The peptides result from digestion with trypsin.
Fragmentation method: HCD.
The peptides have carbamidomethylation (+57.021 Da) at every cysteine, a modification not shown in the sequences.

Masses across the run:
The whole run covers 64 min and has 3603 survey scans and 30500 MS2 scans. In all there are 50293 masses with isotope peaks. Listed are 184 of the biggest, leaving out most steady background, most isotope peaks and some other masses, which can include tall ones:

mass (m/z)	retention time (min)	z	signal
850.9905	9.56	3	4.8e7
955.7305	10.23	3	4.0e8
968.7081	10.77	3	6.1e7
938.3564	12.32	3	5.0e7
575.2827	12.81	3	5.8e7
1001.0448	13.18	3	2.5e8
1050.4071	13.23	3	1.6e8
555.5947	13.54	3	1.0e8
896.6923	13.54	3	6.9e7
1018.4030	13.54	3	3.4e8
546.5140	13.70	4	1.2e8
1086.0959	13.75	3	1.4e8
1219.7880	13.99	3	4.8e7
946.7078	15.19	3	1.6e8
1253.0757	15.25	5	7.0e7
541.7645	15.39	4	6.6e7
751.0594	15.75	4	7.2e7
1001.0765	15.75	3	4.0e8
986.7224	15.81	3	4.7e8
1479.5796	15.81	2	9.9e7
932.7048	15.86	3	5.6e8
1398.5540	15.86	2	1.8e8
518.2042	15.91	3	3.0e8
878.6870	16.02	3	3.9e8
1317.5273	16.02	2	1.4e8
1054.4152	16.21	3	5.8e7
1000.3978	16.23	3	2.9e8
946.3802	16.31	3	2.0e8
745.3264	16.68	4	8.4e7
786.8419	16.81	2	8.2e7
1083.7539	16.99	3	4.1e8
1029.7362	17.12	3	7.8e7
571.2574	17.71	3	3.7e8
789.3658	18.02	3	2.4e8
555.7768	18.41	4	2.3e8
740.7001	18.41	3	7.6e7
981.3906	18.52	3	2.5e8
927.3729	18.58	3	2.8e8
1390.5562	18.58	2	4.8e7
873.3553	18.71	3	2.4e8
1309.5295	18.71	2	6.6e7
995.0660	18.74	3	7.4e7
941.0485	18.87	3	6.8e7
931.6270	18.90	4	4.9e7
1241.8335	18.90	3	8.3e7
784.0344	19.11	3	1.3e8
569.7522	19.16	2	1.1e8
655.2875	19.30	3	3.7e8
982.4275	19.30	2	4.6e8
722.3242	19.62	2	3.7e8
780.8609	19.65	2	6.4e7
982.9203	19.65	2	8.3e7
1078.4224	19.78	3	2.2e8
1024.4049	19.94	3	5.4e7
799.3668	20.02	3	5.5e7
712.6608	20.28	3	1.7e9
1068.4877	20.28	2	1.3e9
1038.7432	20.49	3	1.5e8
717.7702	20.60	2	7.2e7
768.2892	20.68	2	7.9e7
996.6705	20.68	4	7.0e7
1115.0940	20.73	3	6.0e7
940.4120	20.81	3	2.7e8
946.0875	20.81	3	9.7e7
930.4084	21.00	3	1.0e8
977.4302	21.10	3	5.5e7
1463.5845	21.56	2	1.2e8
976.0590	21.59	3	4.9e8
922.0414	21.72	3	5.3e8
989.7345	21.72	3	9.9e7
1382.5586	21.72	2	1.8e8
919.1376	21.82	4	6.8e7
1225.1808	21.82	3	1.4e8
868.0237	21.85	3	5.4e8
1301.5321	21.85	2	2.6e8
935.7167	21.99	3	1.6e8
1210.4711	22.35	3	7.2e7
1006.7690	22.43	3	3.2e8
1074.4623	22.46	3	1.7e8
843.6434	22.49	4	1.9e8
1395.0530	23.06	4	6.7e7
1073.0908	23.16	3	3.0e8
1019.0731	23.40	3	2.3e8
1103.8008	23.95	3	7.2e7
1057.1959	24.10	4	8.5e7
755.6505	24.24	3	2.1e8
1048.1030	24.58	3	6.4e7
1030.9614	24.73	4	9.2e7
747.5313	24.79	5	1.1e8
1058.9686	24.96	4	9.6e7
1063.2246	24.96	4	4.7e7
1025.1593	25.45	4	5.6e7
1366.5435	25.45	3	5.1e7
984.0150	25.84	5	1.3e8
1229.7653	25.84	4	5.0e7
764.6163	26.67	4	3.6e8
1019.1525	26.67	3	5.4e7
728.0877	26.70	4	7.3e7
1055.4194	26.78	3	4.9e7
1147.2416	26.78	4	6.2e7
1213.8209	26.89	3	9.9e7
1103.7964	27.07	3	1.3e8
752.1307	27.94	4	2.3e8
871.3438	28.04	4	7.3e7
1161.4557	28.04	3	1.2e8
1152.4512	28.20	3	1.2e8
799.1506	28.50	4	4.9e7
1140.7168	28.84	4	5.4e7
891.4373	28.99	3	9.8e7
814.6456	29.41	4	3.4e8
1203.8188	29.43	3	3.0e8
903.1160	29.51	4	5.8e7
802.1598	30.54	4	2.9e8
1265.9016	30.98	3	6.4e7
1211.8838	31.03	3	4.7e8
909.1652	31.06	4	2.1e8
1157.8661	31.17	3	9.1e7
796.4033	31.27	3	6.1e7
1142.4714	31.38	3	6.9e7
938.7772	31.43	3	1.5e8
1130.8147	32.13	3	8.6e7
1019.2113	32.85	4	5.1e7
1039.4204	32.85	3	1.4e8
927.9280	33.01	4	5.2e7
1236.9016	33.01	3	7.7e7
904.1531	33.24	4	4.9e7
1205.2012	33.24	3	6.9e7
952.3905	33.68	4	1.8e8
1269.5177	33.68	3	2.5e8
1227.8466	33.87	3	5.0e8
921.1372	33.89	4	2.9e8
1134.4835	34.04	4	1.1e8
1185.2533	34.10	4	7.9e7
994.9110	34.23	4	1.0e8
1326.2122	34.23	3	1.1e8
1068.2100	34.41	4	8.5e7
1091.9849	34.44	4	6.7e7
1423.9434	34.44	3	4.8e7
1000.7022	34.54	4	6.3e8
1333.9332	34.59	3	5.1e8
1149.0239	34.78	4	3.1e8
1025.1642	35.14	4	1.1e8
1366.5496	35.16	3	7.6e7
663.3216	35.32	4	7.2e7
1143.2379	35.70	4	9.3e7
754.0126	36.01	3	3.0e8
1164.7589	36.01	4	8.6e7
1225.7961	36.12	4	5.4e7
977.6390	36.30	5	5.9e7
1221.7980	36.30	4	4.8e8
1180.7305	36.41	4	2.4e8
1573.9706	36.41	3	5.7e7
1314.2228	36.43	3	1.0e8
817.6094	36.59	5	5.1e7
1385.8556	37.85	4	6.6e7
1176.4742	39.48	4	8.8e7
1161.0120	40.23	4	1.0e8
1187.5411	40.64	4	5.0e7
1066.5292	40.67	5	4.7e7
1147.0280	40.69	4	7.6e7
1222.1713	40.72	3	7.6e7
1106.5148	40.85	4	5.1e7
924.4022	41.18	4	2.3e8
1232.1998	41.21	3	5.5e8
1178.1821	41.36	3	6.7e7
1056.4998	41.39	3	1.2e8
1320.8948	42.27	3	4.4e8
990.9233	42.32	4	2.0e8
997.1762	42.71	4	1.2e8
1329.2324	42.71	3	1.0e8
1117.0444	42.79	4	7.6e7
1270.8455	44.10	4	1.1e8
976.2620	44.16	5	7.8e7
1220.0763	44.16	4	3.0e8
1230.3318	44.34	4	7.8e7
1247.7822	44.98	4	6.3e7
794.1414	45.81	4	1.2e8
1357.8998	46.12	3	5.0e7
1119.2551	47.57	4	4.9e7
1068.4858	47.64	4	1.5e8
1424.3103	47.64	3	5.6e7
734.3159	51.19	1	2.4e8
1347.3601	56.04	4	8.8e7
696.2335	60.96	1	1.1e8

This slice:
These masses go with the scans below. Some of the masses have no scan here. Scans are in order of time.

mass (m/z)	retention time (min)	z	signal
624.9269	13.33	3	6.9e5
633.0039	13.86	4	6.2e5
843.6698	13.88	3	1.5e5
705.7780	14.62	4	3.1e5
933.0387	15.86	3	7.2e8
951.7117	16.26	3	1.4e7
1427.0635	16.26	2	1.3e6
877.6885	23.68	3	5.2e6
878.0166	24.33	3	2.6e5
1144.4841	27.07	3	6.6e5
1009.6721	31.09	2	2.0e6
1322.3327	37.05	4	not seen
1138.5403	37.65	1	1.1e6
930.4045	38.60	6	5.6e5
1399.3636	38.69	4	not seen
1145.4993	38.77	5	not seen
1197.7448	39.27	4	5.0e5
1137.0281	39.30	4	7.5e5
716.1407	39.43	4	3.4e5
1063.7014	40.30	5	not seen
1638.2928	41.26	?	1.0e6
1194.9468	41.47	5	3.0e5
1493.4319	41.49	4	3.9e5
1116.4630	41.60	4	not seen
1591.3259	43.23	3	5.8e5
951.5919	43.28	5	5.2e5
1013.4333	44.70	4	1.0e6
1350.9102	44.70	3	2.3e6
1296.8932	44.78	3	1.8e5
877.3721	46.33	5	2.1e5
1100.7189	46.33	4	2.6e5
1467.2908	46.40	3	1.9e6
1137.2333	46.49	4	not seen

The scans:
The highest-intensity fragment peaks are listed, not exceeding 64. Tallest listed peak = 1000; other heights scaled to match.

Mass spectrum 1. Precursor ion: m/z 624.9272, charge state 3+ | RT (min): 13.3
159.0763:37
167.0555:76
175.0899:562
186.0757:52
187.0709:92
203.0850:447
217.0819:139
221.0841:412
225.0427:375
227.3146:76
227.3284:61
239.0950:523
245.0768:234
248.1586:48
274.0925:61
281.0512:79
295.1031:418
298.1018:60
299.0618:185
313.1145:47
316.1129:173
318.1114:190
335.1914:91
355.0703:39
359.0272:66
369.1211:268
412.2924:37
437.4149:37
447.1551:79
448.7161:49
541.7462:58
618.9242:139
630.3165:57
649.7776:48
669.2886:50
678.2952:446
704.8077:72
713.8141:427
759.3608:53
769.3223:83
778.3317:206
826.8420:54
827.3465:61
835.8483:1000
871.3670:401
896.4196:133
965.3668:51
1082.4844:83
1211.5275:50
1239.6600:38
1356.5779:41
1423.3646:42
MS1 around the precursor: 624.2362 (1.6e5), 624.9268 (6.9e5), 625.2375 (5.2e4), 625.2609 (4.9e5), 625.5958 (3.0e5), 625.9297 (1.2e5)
Peak labels:
ion	m/z
y2 +TK	248.1586
y3 +S	335.1914
y6 +GTH	630.3165
y7 +E	759.3608
y8 +H	896.4196
y8++	448.7161
y10 +AD	1082.4844
y10++	541.7462
y11 +E	1211.5275
y12++ +S	649.7776
y13++ +G	678.2952
y14++ +A	713.8141
y15++ +E	778.3317
y16++ +D	835.8483
y17++ +A	871.3670
b2 +MA	203.0850
b3 +D	318.1114
b4 +E	447.1551
y13-H2O++	669.2886
y14-H2O++	704.8077
y15-H2O++	769.3223
y16-H2O++	826.8420
a2	175.0899
parent-H2O+++	618.9242
internal GT	159.0763
internal AD	187.0709
internal SE	217.0819
internal DE	245.0768
internal ADE-H2O	298.1018
internal ADE	316.1129
y16-H2O++ isotope	827.3465
Call: MADEAGSEADHEGTHSTK [almost certain]

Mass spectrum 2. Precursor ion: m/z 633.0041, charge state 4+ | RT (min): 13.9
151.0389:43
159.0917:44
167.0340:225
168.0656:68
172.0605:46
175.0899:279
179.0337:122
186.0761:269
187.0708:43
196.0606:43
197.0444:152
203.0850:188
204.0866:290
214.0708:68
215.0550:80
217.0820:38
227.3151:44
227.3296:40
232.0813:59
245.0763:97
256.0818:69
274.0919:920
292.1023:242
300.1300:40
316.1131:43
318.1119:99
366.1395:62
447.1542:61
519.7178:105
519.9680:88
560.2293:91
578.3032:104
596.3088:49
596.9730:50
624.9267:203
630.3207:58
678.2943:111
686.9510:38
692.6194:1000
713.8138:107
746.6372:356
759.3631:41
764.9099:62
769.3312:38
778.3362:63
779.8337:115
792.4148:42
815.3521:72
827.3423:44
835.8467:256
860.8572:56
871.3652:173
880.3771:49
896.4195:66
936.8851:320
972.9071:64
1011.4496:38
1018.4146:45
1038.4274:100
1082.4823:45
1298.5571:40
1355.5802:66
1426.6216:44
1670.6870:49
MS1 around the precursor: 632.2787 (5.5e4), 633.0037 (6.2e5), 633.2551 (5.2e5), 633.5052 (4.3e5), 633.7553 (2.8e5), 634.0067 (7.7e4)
Peak labels:
ion	m/z
y6	630.3207
y7 +E	759.3631
y8 +H	896.4195
y9 +D	1011.4496
y10 +A	1082.4823
y12 +SE	1298.5571
y13 +G	1355.5802
y13++	678.2943
y14 +A	1426.6216
y14++	713.8138
y15++ +E	778.3362
y16 +D	1670.6870
y16++	835.8467
y17++ +A	871.3652
b2 +MA	203.0850
b3 +D	318.1119
b4 +E	447.1542
y15-H2O++	769.3312
y16-NH3++	827.3423
a2	175.0899
HexNAc-2H2O	168.0656
HexNAc-H2O	186.0761
HexNAc	204.0866
NeuAc-H2O	274.0919
NeuAc	292.1023
HexHexNAc	366.1395
Y1++++	519.7178
Y0+++	624.9267
Y1+++	692.6194
Y0++	936.8851
Y1++	1038.4274
internal AD	187.0708
internal SE	217.0820
internal DE	245.0763
internal ADE	316.1131
Y1++++ isotope	519.9680
Call: MADEAGSEADHEGTHSTK with O-linked sugar of composition HexNAc1Hex1NeuAc1 (+656.228 Da) (unlocalised) [highly likely]

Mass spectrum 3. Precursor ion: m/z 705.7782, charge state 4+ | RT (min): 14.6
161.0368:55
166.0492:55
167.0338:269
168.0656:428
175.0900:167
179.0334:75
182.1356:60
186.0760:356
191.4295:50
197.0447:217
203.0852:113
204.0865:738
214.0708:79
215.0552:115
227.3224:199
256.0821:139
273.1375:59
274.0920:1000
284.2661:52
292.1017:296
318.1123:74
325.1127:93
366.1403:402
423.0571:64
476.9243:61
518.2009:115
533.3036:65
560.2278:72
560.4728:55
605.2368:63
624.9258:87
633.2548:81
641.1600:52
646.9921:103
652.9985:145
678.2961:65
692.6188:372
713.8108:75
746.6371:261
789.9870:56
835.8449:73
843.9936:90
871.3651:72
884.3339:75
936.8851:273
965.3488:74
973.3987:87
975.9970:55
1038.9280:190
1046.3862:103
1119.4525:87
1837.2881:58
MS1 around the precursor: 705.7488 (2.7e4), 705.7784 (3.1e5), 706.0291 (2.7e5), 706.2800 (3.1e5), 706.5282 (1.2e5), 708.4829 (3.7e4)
Peak labels: none
Call: unknown

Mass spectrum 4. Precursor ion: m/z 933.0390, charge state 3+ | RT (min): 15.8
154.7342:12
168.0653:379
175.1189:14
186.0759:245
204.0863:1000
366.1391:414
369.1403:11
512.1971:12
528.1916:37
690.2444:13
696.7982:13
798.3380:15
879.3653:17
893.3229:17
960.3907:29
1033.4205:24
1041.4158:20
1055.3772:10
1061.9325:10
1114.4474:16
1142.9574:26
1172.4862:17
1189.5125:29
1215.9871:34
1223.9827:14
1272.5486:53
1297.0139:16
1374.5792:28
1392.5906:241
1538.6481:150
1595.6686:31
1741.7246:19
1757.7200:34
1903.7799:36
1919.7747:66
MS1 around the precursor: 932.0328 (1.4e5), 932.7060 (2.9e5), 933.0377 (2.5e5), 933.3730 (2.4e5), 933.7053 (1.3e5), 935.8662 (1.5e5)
Peak labels: none
Call: no confident match

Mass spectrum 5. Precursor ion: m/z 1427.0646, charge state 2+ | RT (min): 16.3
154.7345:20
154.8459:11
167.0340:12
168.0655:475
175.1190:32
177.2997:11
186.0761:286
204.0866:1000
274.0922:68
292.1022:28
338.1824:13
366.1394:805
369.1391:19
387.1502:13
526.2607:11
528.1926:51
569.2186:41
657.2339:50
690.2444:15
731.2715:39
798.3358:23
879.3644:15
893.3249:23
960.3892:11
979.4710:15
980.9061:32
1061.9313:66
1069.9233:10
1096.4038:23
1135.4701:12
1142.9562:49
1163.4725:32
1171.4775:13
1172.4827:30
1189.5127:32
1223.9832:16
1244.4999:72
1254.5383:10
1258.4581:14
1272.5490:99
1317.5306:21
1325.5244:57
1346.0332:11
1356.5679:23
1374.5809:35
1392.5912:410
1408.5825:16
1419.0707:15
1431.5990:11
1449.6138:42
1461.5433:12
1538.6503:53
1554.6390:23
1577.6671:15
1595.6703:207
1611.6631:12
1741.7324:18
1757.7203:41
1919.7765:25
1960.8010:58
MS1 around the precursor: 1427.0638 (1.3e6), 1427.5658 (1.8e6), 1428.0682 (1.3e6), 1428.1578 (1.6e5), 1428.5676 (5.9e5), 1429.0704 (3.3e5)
Peak labels:
ion	m/z
y1 +R	175.1190
y2 +Y	338.1824
y4 +ST	526.2607
b3 +EEQ	387.1502
b3-H2O	369.1391
HexNAc-2H2O	168.0655
HexNAc-H2O	186.0761
HexNAc	204.0866
HexHexNAc	366.1394
Hex2HexNAc	528.1926
Y2++	798.3358
Y3++	879.3644
Y4++	960.3892
Y0	1189.5127
Y1	1392.5912
Y2	1595.6703
Y3	1757.7203
Y4	1919.7765
Call: EEQYNSTYR carrying about 1664 Da of N-glycan of unsettled composition [highly likely]

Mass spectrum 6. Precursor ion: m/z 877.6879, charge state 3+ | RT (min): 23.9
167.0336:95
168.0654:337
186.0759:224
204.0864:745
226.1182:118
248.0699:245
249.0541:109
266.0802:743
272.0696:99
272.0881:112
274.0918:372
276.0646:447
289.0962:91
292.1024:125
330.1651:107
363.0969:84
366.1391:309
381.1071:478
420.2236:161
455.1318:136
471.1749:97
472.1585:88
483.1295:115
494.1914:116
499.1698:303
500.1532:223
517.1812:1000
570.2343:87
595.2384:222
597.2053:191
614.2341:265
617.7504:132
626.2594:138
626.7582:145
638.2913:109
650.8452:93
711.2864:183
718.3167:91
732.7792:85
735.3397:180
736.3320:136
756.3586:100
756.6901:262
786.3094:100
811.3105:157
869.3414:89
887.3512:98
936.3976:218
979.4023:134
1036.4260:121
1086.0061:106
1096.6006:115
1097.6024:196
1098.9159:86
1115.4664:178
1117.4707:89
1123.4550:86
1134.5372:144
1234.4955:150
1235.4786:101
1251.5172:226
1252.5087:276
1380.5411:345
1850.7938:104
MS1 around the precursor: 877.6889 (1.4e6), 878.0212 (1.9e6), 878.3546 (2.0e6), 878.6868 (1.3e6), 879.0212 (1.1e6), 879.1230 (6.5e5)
Peak labels:
ion	m/z
y2 +CS	266.0802
y3 +D	381.1071
y4 +L	494.1914
y5 +T	595.2384
y7 +SE	811.3105
y9 +PA	979.4023
y10 +G	1036.4260
y11 +S	1123.4550
y13 +PC	1380.5411
b2 +QC	289.0962
b4 +NN	517.1812
b5 +P	614.2341
b6 +P	711.2864
b8 +PQ	936.3976
b12	1251.5172
y2-H2O	248.0699
y3-H2O	363.0969
b2-NH3	272.0696
b4-H2O	499.1698
b4-NH3	500.1532
b5-NH3	597.2053
b12-NH3	1234.4955
internal PQ	226.1182
internal DC	276.0646
internal TLD	330.1651
internal PPPQ	420.2236
internal PCSGPA	570.2343
Call: QCNNPPPQNGGSPCSGPASETLDCS [almost certain]

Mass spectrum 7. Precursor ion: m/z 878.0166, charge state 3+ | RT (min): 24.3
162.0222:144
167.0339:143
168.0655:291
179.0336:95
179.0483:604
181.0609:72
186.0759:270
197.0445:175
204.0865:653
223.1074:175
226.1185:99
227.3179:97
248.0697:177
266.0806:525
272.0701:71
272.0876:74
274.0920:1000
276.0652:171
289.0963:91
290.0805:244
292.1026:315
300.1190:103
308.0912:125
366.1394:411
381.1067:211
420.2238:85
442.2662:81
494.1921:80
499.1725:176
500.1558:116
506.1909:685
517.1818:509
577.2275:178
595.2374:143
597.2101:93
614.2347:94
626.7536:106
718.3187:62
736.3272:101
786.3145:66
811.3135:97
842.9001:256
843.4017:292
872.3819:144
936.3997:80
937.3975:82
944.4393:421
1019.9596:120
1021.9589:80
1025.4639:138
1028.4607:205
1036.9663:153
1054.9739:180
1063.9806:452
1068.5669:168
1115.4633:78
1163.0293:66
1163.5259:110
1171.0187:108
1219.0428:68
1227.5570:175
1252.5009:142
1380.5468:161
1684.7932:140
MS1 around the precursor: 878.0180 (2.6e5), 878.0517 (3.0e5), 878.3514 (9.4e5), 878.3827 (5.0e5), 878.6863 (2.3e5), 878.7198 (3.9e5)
Against scan 6, this peptide measures about 0.99 Da heavier. Recurring here: that scan's b5, b8, y2, y3, y4, y5, y7 and y13. Shifted by that mass: scan 6's b12 to 1252.5009.
Peak labels:
ion	m/z
y2 +CS	266.0806
y3 +D	381.1067
y4 +L	494.1921
y5 +T	595.2374
y7 +SE	811.3135
y13	1380.5468
b2 +QC	289.0963
b4 +NN	517.1818
b5 +P	614.2347
b8 +PPQ	936.3997
b12	1252.5009
y2-H2O	248.0697
y5-H2O	577.2275
b2-NH3	272.0701
b4-H2O	499.1725
b4-NH3	500.1558
b5-NH3	597.2101
internal GPA	226.1185
internal PPPQ	420.2238
b8 isotope	937.3975
Call: QCNNPPPQN[Deamidated]GGSPCSGPASETLDCS [highly likely]

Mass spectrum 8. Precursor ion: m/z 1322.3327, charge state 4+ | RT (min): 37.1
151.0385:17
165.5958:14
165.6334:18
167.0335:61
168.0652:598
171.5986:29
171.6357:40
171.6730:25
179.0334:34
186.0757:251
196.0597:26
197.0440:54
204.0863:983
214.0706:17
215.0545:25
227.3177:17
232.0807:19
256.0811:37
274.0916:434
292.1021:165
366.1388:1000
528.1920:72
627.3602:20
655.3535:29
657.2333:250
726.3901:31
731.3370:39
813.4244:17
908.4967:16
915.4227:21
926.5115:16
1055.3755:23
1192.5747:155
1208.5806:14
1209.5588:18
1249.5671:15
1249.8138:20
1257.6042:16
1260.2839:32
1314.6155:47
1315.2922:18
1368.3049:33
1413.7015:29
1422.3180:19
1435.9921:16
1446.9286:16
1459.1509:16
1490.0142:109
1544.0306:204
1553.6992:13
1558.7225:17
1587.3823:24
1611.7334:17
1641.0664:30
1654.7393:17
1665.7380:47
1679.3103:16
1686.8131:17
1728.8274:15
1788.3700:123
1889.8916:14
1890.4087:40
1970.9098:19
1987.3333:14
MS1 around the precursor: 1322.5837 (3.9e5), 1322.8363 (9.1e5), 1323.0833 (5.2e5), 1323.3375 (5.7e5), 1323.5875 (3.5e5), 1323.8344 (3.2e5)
Peak labels:
ion	m/z
y6	731.3370
y8 +PS	915.4227
y10 +WR	1257.6042
y12 +GV	1413.7015
b6	655.3535
b7 +A	726.3901
b8 +S	813.4244
b9 +I	926.5115
b9-H2O	908.4967
a6	627.3602
HexNAc-2H2O	168.0652
HexNAc-H2O	186.0757
HexNAc	204.0863
NeuAc-H2O	274.0916
NeuAc	292.1021
HexHexNAc	366.1388
Hex2HexNAc	528.1920
HexHexNAcNeuAc	657.2333
Y1+++	1192.5747
Y2+++	1260.2839
Y4+++	1368.3049
Y5+++	1422.3180
Y0++	1686.8131
Y1++	1788.3700
Y2++	1889.8916
Y3++	1970.9098
Y2++ isotope	1890.4087
Call: FSLLGHASISCTVEN[Glycan:HexNAc4Hex5NeuAc1]ETIGVWRPSPPTCEK [highly likely]

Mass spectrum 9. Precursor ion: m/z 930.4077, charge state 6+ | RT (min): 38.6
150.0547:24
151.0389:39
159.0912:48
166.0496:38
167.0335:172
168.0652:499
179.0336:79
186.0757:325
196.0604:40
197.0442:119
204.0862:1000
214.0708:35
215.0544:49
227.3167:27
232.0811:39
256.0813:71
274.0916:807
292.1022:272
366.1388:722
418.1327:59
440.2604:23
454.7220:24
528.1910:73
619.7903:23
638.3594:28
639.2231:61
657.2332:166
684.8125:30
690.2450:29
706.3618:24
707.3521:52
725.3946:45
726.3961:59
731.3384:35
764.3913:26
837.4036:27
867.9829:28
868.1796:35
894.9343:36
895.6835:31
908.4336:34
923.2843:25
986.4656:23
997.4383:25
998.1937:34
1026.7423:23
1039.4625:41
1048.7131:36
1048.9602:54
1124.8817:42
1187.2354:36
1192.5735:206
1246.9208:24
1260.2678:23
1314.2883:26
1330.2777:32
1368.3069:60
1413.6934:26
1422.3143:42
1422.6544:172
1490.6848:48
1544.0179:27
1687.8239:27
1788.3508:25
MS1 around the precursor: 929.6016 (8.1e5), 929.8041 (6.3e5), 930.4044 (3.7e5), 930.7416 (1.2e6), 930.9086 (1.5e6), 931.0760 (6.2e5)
Peak labels: none
Call: unknown

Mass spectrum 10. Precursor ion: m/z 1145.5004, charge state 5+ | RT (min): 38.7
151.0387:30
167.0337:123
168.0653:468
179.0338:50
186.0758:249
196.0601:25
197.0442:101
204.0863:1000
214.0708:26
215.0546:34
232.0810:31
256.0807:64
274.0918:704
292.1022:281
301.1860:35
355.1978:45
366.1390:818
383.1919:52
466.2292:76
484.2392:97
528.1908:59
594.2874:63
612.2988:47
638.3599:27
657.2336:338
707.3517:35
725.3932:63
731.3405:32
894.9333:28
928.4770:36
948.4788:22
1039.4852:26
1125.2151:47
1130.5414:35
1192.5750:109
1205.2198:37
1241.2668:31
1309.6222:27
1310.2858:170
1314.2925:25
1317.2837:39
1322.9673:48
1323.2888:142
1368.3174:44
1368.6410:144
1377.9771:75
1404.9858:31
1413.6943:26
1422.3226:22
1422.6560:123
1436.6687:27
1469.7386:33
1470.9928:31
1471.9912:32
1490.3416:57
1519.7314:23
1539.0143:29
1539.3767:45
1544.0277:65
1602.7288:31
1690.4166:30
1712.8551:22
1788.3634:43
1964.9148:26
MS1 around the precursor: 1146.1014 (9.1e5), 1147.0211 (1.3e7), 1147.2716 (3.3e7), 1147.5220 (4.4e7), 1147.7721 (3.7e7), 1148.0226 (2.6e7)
Peak labels: none
Call: unassigned

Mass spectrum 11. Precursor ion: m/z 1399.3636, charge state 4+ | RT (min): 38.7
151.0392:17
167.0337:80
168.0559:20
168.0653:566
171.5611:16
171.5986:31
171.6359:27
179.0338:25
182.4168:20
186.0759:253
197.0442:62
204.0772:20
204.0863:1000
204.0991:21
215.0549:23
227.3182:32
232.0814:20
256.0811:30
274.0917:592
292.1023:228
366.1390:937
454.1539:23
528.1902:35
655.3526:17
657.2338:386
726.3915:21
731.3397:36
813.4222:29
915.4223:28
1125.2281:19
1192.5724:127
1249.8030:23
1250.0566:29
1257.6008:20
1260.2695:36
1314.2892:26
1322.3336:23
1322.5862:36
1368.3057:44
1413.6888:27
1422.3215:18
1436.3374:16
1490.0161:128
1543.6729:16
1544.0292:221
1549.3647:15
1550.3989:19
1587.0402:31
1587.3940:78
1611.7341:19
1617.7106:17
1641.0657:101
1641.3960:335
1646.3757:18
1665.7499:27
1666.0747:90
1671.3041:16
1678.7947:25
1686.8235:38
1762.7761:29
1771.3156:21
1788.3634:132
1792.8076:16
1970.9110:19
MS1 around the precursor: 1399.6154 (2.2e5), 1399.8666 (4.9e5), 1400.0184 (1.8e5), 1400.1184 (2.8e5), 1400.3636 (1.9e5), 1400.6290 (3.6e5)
Peak labels:
ion	m/z
y6	731.3397
y8 +PS	915.4223
y10 +WR	1257.6008
y12 +GV	1413.6888
b6	655.3526
b7 +A	726.3915
b8 +S	813.4222
HexNAc-2H2O	168.0653
HexNAc-H2O	186.0759
HexNAc	204.0863
NeuAc-H2O	274.0917
NeuAc	292.1023
HexHexNAc	366.1390
Hex2HexNAc	528.1902
HexHexNAcNeuAc	657.2338
Y1+++	1192.5724
Y2+++	1260.2695
Y3+++	1314.2892
Y4+++	1368.3057
Y5+++	1422.3215
Y0++	1686.8235
Y1++	1788.3634
Y3++	1970.9110
Call: FSLLGHASISCTVENETIGVWRPSPPTCEK carrying about 2222 Da of N-glycan of unsettled composition [highly likely]

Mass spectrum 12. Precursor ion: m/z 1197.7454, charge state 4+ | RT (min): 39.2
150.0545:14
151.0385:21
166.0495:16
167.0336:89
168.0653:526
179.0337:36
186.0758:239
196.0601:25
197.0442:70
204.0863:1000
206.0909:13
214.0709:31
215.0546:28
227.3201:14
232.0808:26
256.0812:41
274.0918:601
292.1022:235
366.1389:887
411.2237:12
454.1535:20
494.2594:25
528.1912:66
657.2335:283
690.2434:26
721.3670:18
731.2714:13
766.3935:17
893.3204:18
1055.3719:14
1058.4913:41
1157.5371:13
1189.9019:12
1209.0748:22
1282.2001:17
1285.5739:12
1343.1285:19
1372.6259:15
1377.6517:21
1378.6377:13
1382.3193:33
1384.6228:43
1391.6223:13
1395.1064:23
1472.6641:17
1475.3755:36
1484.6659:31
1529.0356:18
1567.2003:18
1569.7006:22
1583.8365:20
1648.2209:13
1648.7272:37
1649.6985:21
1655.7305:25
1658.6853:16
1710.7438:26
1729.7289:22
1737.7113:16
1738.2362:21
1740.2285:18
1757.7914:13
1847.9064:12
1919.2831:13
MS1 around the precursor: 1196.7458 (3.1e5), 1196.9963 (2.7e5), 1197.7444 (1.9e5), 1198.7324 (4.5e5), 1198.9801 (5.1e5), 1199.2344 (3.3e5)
Peak labels: none
Call: none found

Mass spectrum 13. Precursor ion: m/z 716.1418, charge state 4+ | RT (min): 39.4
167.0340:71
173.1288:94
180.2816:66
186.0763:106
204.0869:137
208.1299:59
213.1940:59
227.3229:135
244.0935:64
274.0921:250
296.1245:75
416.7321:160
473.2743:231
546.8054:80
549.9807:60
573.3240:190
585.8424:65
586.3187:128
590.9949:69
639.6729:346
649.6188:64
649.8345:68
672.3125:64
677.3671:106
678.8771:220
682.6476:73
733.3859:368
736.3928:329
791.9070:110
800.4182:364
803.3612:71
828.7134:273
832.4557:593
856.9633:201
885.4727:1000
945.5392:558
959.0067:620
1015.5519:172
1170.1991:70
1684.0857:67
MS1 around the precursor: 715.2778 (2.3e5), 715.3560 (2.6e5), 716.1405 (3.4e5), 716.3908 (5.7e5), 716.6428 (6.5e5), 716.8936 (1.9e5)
Peak labels:
ion	m/z
y5	573.3240
y10++	585.8424
y12++ +GE	678.8771
y13++ +D	736.3928
y14++ +Q	800.4182
y15++ +I	856.9633
y16++ +G	885.4727
y17++ +F	959.0067
y17+++	639.6729
y18++ +I	1015.5519
y18+++	677.3671
b6	586.3187
b7 +F	733.3859
b8 +V	832.4557
b8++	416.7321
b9 +I	945.5392
b9++	473.2743
b10++ +F	546.8054
y14-NH3++	791.9070
internal QD	244.0935
Call: KVEGTAFVIFGIQDGEQRISLPESLK [highly likely]

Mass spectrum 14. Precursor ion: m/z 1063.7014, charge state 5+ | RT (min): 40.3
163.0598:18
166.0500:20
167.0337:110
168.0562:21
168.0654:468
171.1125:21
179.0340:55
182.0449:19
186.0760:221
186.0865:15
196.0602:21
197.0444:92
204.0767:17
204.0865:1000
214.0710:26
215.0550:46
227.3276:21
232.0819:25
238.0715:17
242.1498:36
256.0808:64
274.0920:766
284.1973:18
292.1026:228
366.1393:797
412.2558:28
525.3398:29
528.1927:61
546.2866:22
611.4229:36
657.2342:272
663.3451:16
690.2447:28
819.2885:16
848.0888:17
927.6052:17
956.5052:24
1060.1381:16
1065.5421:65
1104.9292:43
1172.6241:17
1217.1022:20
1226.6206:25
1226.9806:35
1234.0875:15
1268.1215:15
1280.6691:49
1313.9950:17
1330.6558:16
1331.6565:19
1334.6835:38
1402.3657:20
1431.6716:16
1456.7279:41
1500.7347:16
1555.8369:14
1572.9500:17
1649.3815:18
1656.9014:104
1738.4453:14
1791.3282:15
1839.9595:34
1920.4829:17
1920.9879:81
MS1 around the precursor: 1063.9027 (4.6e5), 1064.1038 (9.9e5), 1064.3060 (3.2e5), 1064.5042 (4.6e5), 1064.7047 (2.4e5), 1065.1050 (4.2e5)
Peak labels:
ion	m/z
y5	611.4229
y8 +TSK	927.6052
b2 +AV	171.1125
b3 +L	284.1973
b4 +Q	412.2558
b5 +L	525.3398
HexNAc-2H2O	168.0654
HexNAc-H2O	186.0760
HexNAc	204.0865
NeuAc-H2O	274.0920
NeuAc	292.1026
HexHexNAc	366.1393
Hex2HexNAc	528.1927
HexHexNAcNeuAc	657.2342
Y1+++	1104.9292
Y2+++	1172.6241
Y4+++	1280.6691
Y5+++	1334.6835
Y1++	1656.9014
Y4++	1920.4829
internal LQ	242.1498
Call: AVLQLNEEGVDTAGSTGVTLN[Glycan:HexNAc4Hex5NeuAc2]LTSKPIILR [highly likely]

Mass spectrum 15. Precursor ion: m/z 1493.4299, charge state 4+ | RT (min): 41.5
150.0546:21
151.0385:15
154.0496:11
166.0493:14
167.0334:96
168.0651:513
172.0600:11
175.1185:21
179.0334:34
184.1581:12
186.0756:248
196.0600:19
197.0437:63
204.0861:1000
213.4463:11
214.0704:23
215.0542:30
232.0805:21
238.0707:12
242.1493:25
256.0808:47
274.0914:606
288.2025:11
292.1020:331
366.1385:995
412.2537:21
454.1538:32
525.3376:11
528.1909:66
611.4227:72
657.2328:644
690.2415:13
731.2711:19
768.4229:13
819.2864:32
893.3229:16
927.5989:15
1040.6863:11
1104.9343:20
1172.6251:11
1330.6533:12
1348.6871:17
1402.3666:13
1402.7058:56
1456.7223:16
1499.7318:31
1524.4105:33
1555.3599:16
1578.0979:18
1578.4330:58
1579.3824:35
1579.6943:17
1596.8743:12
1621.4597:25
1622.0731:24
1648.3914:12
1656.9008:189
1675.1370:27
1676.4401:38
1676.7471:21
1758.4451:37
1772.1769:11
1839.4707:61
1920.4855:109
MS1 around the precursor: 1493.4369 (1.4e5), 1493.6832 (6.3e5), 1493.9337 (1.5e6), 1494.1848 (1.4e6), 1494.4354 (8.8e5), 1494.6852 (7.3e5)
Peak labels:
ion	m/z
y1 +R	175.1185
y2 +L	288.2025
y5 +PII	611.4227
y8 +TSK	927.5989
y9 +L	1040.6863
b4	412.2537
b5 +L	525.3376
b7 +NE	768.4229
HexNAc-2H2O	168.0651
HexNAc-H2O	186.0756
HexNAc	204.0861
NeuAc-H2O	274.0914
NeuAc	292.1020
HexHexNAc	366.1385
Hex2HexNAc	528.1909
HexHexNAcNeuAc	657.2328
Y1+++	1104.9343
Y2+++	1172.6251
Y0++	1555.3599
Y1++	1656.9008
Y2++	1758.4451
Y3++	1839.4707
Y4++	1920.4855
internal LQ	242.1493
Call: AVLQLNEEGVDTAGSTGVTLN[Glycan:HexNAc5Hex6NeuAc3]LTSKPIILR [highly likely]

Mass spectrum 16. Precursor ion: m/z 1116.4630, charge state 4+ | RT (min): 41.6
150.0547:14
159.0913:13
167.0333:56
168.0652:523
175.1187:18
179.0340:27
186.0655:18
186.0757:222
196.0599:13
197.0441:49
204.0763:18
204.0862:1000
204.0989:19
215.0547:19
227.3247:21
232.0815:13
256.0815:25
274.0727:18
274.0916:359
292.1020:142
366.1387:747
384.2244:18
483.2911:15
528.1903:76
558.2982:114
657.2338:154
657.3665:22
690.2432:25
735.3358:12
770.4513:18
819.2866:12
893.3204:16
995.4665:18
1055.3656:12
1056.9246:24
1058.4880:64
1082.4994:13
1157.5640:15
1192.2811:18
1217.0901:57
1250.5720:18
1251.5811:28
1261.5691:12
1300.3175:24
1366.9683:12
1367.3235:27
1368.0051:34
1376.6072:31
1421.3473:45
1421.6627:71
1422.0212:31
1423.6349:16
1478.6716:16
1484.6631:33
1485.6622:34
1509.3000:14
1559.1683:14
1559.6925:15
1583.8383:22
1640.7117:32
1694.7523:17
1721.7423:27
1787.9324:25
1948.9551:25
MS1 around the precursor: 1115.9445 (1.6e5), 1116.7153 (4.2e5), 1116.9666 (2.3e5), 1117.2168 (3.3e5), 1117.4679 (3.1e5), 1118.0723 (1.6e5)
Peak labels: none
Call: unidentified

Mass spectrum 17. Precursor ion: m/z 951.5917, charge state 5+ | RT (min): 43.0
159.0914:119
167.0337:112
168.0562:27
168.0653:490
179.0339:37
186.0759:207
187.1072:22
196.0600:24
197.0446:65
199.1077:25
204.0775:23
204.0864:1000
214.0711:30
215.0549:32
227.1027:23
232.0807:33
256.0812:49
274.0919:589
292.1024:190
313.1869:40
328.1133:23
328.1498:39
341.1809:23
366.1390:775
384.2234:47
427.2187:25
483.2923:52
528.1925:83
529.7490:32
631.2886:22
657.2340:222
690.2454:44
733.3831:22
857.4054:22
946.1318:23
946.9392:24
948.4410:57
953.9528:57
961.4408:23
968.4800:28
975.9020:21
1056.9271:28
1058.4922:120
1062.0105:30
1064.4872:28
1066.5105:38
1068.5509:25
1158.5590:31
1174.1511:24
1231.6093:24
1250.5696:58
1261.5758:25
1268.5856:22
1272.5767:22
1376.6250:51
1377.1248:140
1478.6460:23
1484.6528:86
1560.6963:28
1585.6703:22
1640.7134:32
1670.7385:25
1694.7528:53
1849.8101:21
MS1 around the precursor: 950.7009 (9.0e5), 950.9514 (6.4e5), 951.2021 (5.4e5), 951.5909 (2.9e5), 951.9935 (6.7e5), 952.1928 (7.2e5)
Peak labels: none
Call: not identified

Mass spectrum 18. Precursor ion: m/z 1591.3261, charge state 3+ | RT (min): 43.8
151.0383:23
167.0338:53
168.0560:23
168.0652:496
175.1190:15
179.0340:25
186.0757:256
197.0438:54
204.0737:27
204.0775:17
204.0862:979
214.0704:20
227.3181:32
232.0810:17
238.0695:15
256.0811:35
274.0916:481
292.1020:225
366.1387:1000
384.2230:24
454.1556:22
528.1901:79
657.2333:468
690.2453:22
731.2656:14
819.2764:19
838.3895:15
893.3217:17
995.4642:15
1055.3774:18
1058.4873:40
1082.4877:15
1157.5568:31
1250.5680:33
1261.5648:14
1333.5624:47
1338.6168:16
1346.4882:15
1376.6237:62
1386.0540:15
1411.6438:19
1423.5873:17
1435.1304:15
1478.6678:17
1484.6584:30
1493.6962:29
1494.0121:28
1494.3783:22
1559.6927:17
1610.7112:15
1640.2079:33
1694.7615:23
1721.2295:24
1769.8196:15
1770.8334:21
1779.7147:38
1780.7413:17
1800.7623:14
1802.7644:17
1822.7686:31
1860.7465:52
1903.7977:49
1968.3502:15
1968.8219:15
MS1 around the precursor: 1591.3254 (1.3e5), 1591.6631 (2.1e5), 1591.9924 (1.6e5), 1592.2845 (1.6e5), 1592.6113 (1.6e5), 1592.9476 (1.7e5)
Peak labels:
ion	m/z
y1 +R	175.1190
y16	1903.7977
b4	384.2230
b9	995.4642
b10 +S	1082.4877
b15	1694.7615
y7-NH3	838.3895
b11-H2O	1250.5680
HexNAc-2H2O	168.0652
HexNAc-H2O	186.0757
HexNAc	204.0862
HexHexNAc	366.1387
Hex2HexNAc	528.1901
Y1++	1376.6237
Y4++	1640.2079
Y5++	1721.2295
Call: ALQAVYSMMSWPDDVPPEGWNR carrying about 2223 Da of N-glycan of unsettled composition [highly likely]

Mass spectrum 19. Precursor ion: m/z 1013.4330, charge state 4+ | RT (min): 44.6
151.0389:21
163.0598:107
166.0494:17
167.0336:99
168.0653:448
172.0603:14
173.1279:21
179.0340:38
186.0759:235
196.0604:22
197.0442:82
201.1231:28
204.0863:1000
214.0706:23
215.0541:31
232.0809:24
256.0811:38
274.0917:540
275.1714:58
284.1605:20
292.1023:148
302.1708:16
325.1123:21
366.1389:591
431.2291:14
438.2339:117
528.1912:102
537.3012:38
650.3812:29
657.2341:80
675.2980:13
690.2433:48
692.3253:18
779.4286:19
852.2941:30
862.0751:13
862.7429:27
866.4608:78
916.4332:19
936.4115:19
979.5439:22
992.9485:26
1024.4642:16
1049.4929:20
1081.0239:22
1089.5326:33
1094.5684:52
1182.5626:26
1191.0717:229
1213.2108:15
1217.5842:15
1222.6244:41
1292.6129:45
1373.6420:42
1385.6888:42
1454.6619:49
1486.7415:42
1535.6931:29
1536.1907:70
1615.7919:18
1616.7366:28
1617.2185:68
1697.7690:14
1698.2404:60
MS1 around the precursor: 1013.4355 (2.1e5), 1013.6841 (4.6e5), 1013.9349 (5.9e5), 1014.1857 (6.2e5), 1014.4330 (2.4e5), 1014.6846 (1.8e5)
Peak labels:
ion	m/z
y3 +GAK	275.1714
y4 +Y	438.2339
y5 +V	537.3012
y6 +L	650.3812
y7 +E	779.4286
y8 +S	866.4608
y9 +I	979.5439
y10 +D	1094.5684
y11 +Q	1222.6244
y12 +Y	1385.6888
y13 +T	1486.7415
y14 +E	1615.7919
b2 +SL	201.1231
b3 +T	302.1708
b6 +FNE	692.3253
b3-H2O	284.1605
b4-H2O	431.2291
b6-NH3	675.2980
a2	173.1279
HexNAc-2H2O	168.0653
HexNAc-H2O	186.0759
HexNAc	204.0863
NeuAc-H2O	274.0917
NeuAc	292.1023
HexHexNAc	366.1389
Hex2HexNAc	528.1912
HexHexNAcNeuAc	657.2341
Y2+++	862.0751
Y0++	1089.5326
Y1++	1191.0717
Y2++	1292.6129
Y3++	1373.6420
Y4++	1454.6619
Y5++	1535.6931
Y5++ isotope	1536.1907
Call: SLTFN[Glycan:HexNAc3Hex6NeuAc1]ETYQDISELVYGAK [highly likely]

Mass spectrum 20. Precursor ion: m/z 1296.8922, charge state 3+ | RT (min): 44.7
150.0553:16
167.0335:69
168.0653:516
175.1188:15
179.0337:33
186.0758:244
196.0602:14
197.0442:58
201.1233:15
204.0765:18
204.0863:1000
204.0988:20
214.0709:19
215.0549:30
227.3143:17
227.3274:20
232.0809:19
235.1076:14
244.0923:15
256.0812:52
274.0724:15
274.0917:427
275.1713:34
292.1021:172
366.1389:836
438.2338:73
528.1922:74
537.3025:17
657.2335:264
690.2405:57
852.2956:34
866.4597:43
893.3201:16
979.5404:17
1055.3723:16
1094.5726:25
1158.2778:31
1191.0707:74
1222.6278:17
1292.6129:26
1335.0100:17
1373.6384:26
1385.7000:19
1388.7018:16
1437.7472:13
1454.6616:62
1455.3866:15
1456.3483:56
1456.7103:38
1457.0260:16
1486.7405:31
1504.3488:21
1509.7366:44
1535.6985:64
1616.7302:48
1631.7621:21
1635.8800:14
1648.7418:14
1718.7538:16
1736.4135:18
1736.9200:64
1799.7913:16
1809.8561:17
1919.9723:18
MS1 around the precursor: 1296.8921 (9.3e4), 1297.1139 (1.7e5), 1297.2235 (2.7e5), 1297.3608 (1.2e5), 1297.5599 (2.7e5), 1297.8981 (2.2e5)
Peak labels:
ion	m/z
y3 +GAK	275.1713
y4 +Y	438.2338
y5 +V	537.3025
y8 +SEL	866.4597
y9 +I	979.5404
y10 +D	1094.5726
y11 +Q	1222.6278
y12 +Y	1385.7000
y13 +T	1486.7405
b2 +SL	201.1233
HexNAc-2H2O	168.0653
HexNAc-H2O	186.0758
HexNAc	204.0863
NeuAc-H2O	274.0917
NeuAc	292.1021
HexHexNAc	366.1389
Hex2HexNAc	528.1922
HexHexNAcNeuAc	657.2335
Y1++	1191.0707
Y2++	1292.6129
Y3++	1373.6384
Y4++	1454.6616
Y5++	1535.6985
internal NE	244.0923
Call: SLTFN[Glycan:HexNAc3Hex5NeuAc1]ETYQDISELVYGAK [highly likely]

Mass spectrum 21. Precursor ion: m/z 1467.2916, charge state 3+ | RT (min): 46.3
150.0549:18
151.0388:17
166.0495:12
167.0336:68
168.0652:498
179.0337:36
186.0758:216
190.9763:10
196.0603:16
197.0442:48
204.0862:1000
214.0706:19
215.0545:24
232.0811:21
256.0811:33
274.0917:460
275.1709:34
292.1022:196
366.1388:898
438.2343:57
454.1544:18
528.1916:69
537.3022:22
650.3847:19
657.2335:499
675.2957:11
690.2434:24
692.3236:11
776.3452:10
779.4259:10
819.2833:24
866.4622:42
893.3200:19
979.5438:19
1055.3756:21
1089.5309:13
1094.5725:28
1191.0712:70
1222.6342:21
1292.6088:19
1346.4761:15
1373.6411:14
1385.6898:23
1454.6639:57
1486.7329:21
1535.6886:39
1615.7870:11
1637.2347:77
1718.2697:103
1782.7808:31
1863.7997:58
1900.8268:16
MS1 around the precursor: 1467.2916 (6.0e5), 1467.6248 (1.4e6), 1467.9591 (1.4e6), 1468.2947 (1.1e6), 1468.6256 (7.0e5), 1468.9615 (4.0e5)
Peak labels:
ion	m/z
y3 +GAK	275.1709
y4 +Y	438.2343
y5 +V	537.3022
y6 +L	650.3847
y7 +E	779.4259
y8 +S	866.4622
y9 +I	979.5438
y10 +D	1094.5725
y11 +Q	1222.6342
y12 +Y	1385.6898
y13 +T	1486.7329
y14 +E	1615.7870
b6	692.3236
b6-NH3	675.2957
b7-NH3	776.3452
HexNAc-2H2O	168.0652
HexNAc-H2O	186.0758
HexNAc	204.0862
NeuAc-H2O	274.0917
NeuAc	292.1022
HexHexNAc	366.1388
Hex2HexNAc	528.1916
HexHexNAcNeuAc	657.2335
Y0++	1089.5309
Y1++	1191.0712
Y2++	1292.6088
Y3++	1373.6411
Y4++	1454.6639
Y5++	1535.6886
Call: SLTFNETYQDISELVYGAK, glycosylated (about 2222 Da of glycan, composition uncertain) [highly likely]

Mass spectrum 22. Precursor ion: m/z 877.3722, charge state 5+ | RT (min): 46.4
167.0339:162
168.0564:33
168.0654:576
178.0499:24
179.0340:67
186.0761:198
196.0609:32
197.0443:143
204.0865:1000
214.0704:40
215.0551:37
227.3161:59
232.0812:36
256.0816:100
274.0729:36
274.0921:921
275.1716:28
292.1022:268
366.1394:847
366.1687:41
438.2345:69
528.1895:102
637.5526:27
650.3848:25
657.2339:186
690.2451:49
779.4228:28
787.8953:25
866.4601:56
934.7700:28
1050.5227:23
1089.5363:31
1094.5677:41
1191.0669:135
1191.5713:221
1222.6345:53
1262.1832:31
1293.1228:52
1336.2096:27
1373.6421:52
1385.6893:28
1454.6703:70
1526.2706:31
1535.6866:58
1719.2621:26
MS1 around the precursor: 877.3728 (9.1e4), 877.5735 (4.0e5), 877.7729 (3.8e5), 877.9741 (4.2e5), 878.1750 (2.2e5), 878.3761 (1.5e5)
Peak labels:
ion	m/z
y3 +GAK	275.1716
y4 +Y	438.2345
y6 +LV	650.3848
y7 +E	779.4228
y8 +S	866.4601
y10 +DI	1094.5677
y11 +Q	1222.6345
y12 +Y	1385.6893
HexNAc-2H2O	168.0654
HexNAc-H2O	186.0761
HexNAc	204.0865
NeuAc-H2O	274.0921
NeuAc	292.1022
HexHexNAc	366.1394
Hex2HexNAc	528.1895
HexHexNAcNeuAc	657.2339
Y0++	1089.5363
Y1++	1191.0669
Y3++	1373.6421
Y4++	1454.6703
Y5++	1535.6866
Y1++ isotope	1191.5713
Call: SLTFN[Glycan:HexNAc4Hex5NeuAc2]ETYQDISELVYGAK [highly likely]

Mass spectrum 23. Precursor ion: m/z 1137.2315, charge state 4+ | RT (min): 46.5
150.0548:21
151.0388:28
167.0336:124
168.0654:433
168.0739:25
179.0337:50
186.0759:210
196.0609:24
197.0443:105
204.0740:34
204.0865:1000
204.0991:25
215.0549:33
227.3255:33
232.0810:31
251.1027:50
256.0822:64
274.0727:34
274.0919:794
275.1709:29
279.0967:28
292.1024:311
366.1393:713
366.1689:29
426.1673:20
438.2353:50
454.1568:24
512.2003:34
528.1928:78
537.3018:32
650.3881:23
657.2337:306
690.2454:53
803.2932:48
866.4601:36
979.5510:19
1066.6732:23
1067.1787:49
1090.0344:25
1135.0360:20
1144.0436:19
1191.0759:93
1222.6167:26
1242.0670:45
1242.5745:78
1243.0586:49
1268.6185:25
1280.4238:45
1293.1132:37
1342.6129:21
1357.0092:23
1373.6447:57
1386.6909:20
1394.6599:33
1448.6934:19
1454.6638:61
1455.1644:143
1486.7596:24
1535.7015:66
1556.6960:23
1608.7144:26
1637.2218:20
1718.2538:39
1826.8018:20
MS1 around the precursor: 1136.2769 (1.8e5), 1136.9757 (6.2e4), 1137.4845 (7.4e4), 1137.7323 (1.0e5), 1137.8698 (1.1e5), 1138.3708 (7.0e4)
Peak labels:
ion	m/z
y3 +GAK	275.1709
y4 +Y	438.2353
y5 +V	537.3018
y6 +L	650.3881
y8 +SE	866.4601
y9 +I	979.5510
y11 +QD	1222.6167
y13 +TY	1486.7596
HexNAc-2H2O	168.0654
HexNAc-H2O	186.0759
HexNAc	204.0865
NeuAc-H2O	274.0919
NeuAc	292.1024
HexHexNAc	366.1393
HexHexNAcFuc	512.2003
Hex2HexNAc	528.1928
HexHexNAcNeuAc	657.2337
Y1++	1191.0759
Y3++	1373.6447
Y4++	1454.6638
Y5++	1535.7015
Y4++ isotope	1455.1644
Call: SLTFNETYQDISELVYGAK plus an N-glycan near 2368 Da; its composition is open [highly likely]

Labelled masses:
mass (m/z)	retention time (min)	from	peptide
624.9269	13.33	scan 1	MADEAGSEADHEGTHSTK
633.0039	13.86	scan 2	MADEAGSEADHEGTHSTK plus O-linked sugar of composition HexNAc1Hex1NeuAc1 (+656.228 Da), site not determined
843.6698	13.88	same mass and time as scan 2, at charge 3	MADEAGSEADHEGTHSTK + O-linked sugar of composition HexNAc1Hex1NeuAc1 (+656.228 Da) (site open)
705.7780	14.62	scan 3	unknown
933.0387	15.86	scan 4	unknown
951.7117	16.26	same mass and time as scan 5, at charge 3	EEQYNSTYR carrying about 1664 Da of N-glycan of unsettled composition
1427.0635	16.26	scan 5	EEQYNSTYR plus an N-glycan near 1664 Da; its composition is open
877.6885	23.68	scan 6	QCNNPPPQNGGSPCSGPASETLDCS
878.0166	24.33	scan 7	QCNNPPPQN[Deamidated]GGSPCSGPASETLDCS
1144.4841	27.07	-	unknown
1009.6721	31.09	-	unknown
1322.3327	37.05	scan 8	FSLLGHASISCTVEN[Glycan:HexNAc4Hex5NeuAc1]ETIGVWRPSPPTCEK
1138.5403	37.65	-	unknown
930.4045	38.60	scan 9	unknown
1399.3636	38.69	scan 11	FSLLGHASISCTVENETIGVWRPSPPTCEK carrying about 2222 Da of N-glycan of unsettled composition
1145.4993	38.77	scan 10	unknown
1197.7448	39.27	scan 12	unknown
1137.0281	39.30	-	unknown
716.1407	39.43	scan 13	KVEGTAFVIFGIQDGEQRISLPESLK
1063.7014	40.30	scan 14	AVLQLNEEGVDTAGSTGVTLN[Glycan:HexNAc4Hex5NeuAc2]LTSKPIILR
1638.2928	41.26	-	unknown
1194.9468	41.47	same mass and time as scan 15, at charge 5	AVLQLNEEGVDTAGSTGVTLN[Glycan:HexNAc5Hex6NeuAc3]LTSKPIILR
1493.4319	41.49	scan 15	AVLQLNEEGVDTAGSTGVTLN[Glycan:HexNAc5Hex6NeuAc3]LTSKPIILR
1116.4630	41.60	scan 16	unknown
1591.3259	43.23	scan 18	ALQAVYSMMSWPDDVPPEGWNR plus an N-glycan near 2223 Da; its composition is open
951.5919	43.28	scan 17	unknown
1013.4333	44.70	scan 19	SLTFN[Glycan:HexNAc3Hex6NeuAc1]ETYQDISELVYGAK
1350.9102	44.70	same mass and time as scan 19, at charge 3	SLTFN[Glycan:HexNAc3Hex6NeuAc1]ETYQDISELVYGAK
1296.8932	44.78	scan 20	SLTFN[Glycan:HexNAc3Hex5NeuAc1]ETYQDISELVYGAK
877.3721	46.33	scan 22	SLTFN[Glycan:HexNAc4Hex5NeuAc2]ETYQDISELVYGAK
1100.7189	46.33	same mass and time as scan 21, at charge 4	SLTFNETYQDISELVYGAK with an N-glycan of about 2222 Da, composition not settled
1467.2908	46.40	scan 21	SLTFNETYQDISELVYGAK, glycosylated (about 2222 Da of glycan, composition uncertain)
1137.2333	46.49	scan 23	SLTFNETYQDISELVYGAK with an N-glycan of about 2368 Da, composition not settled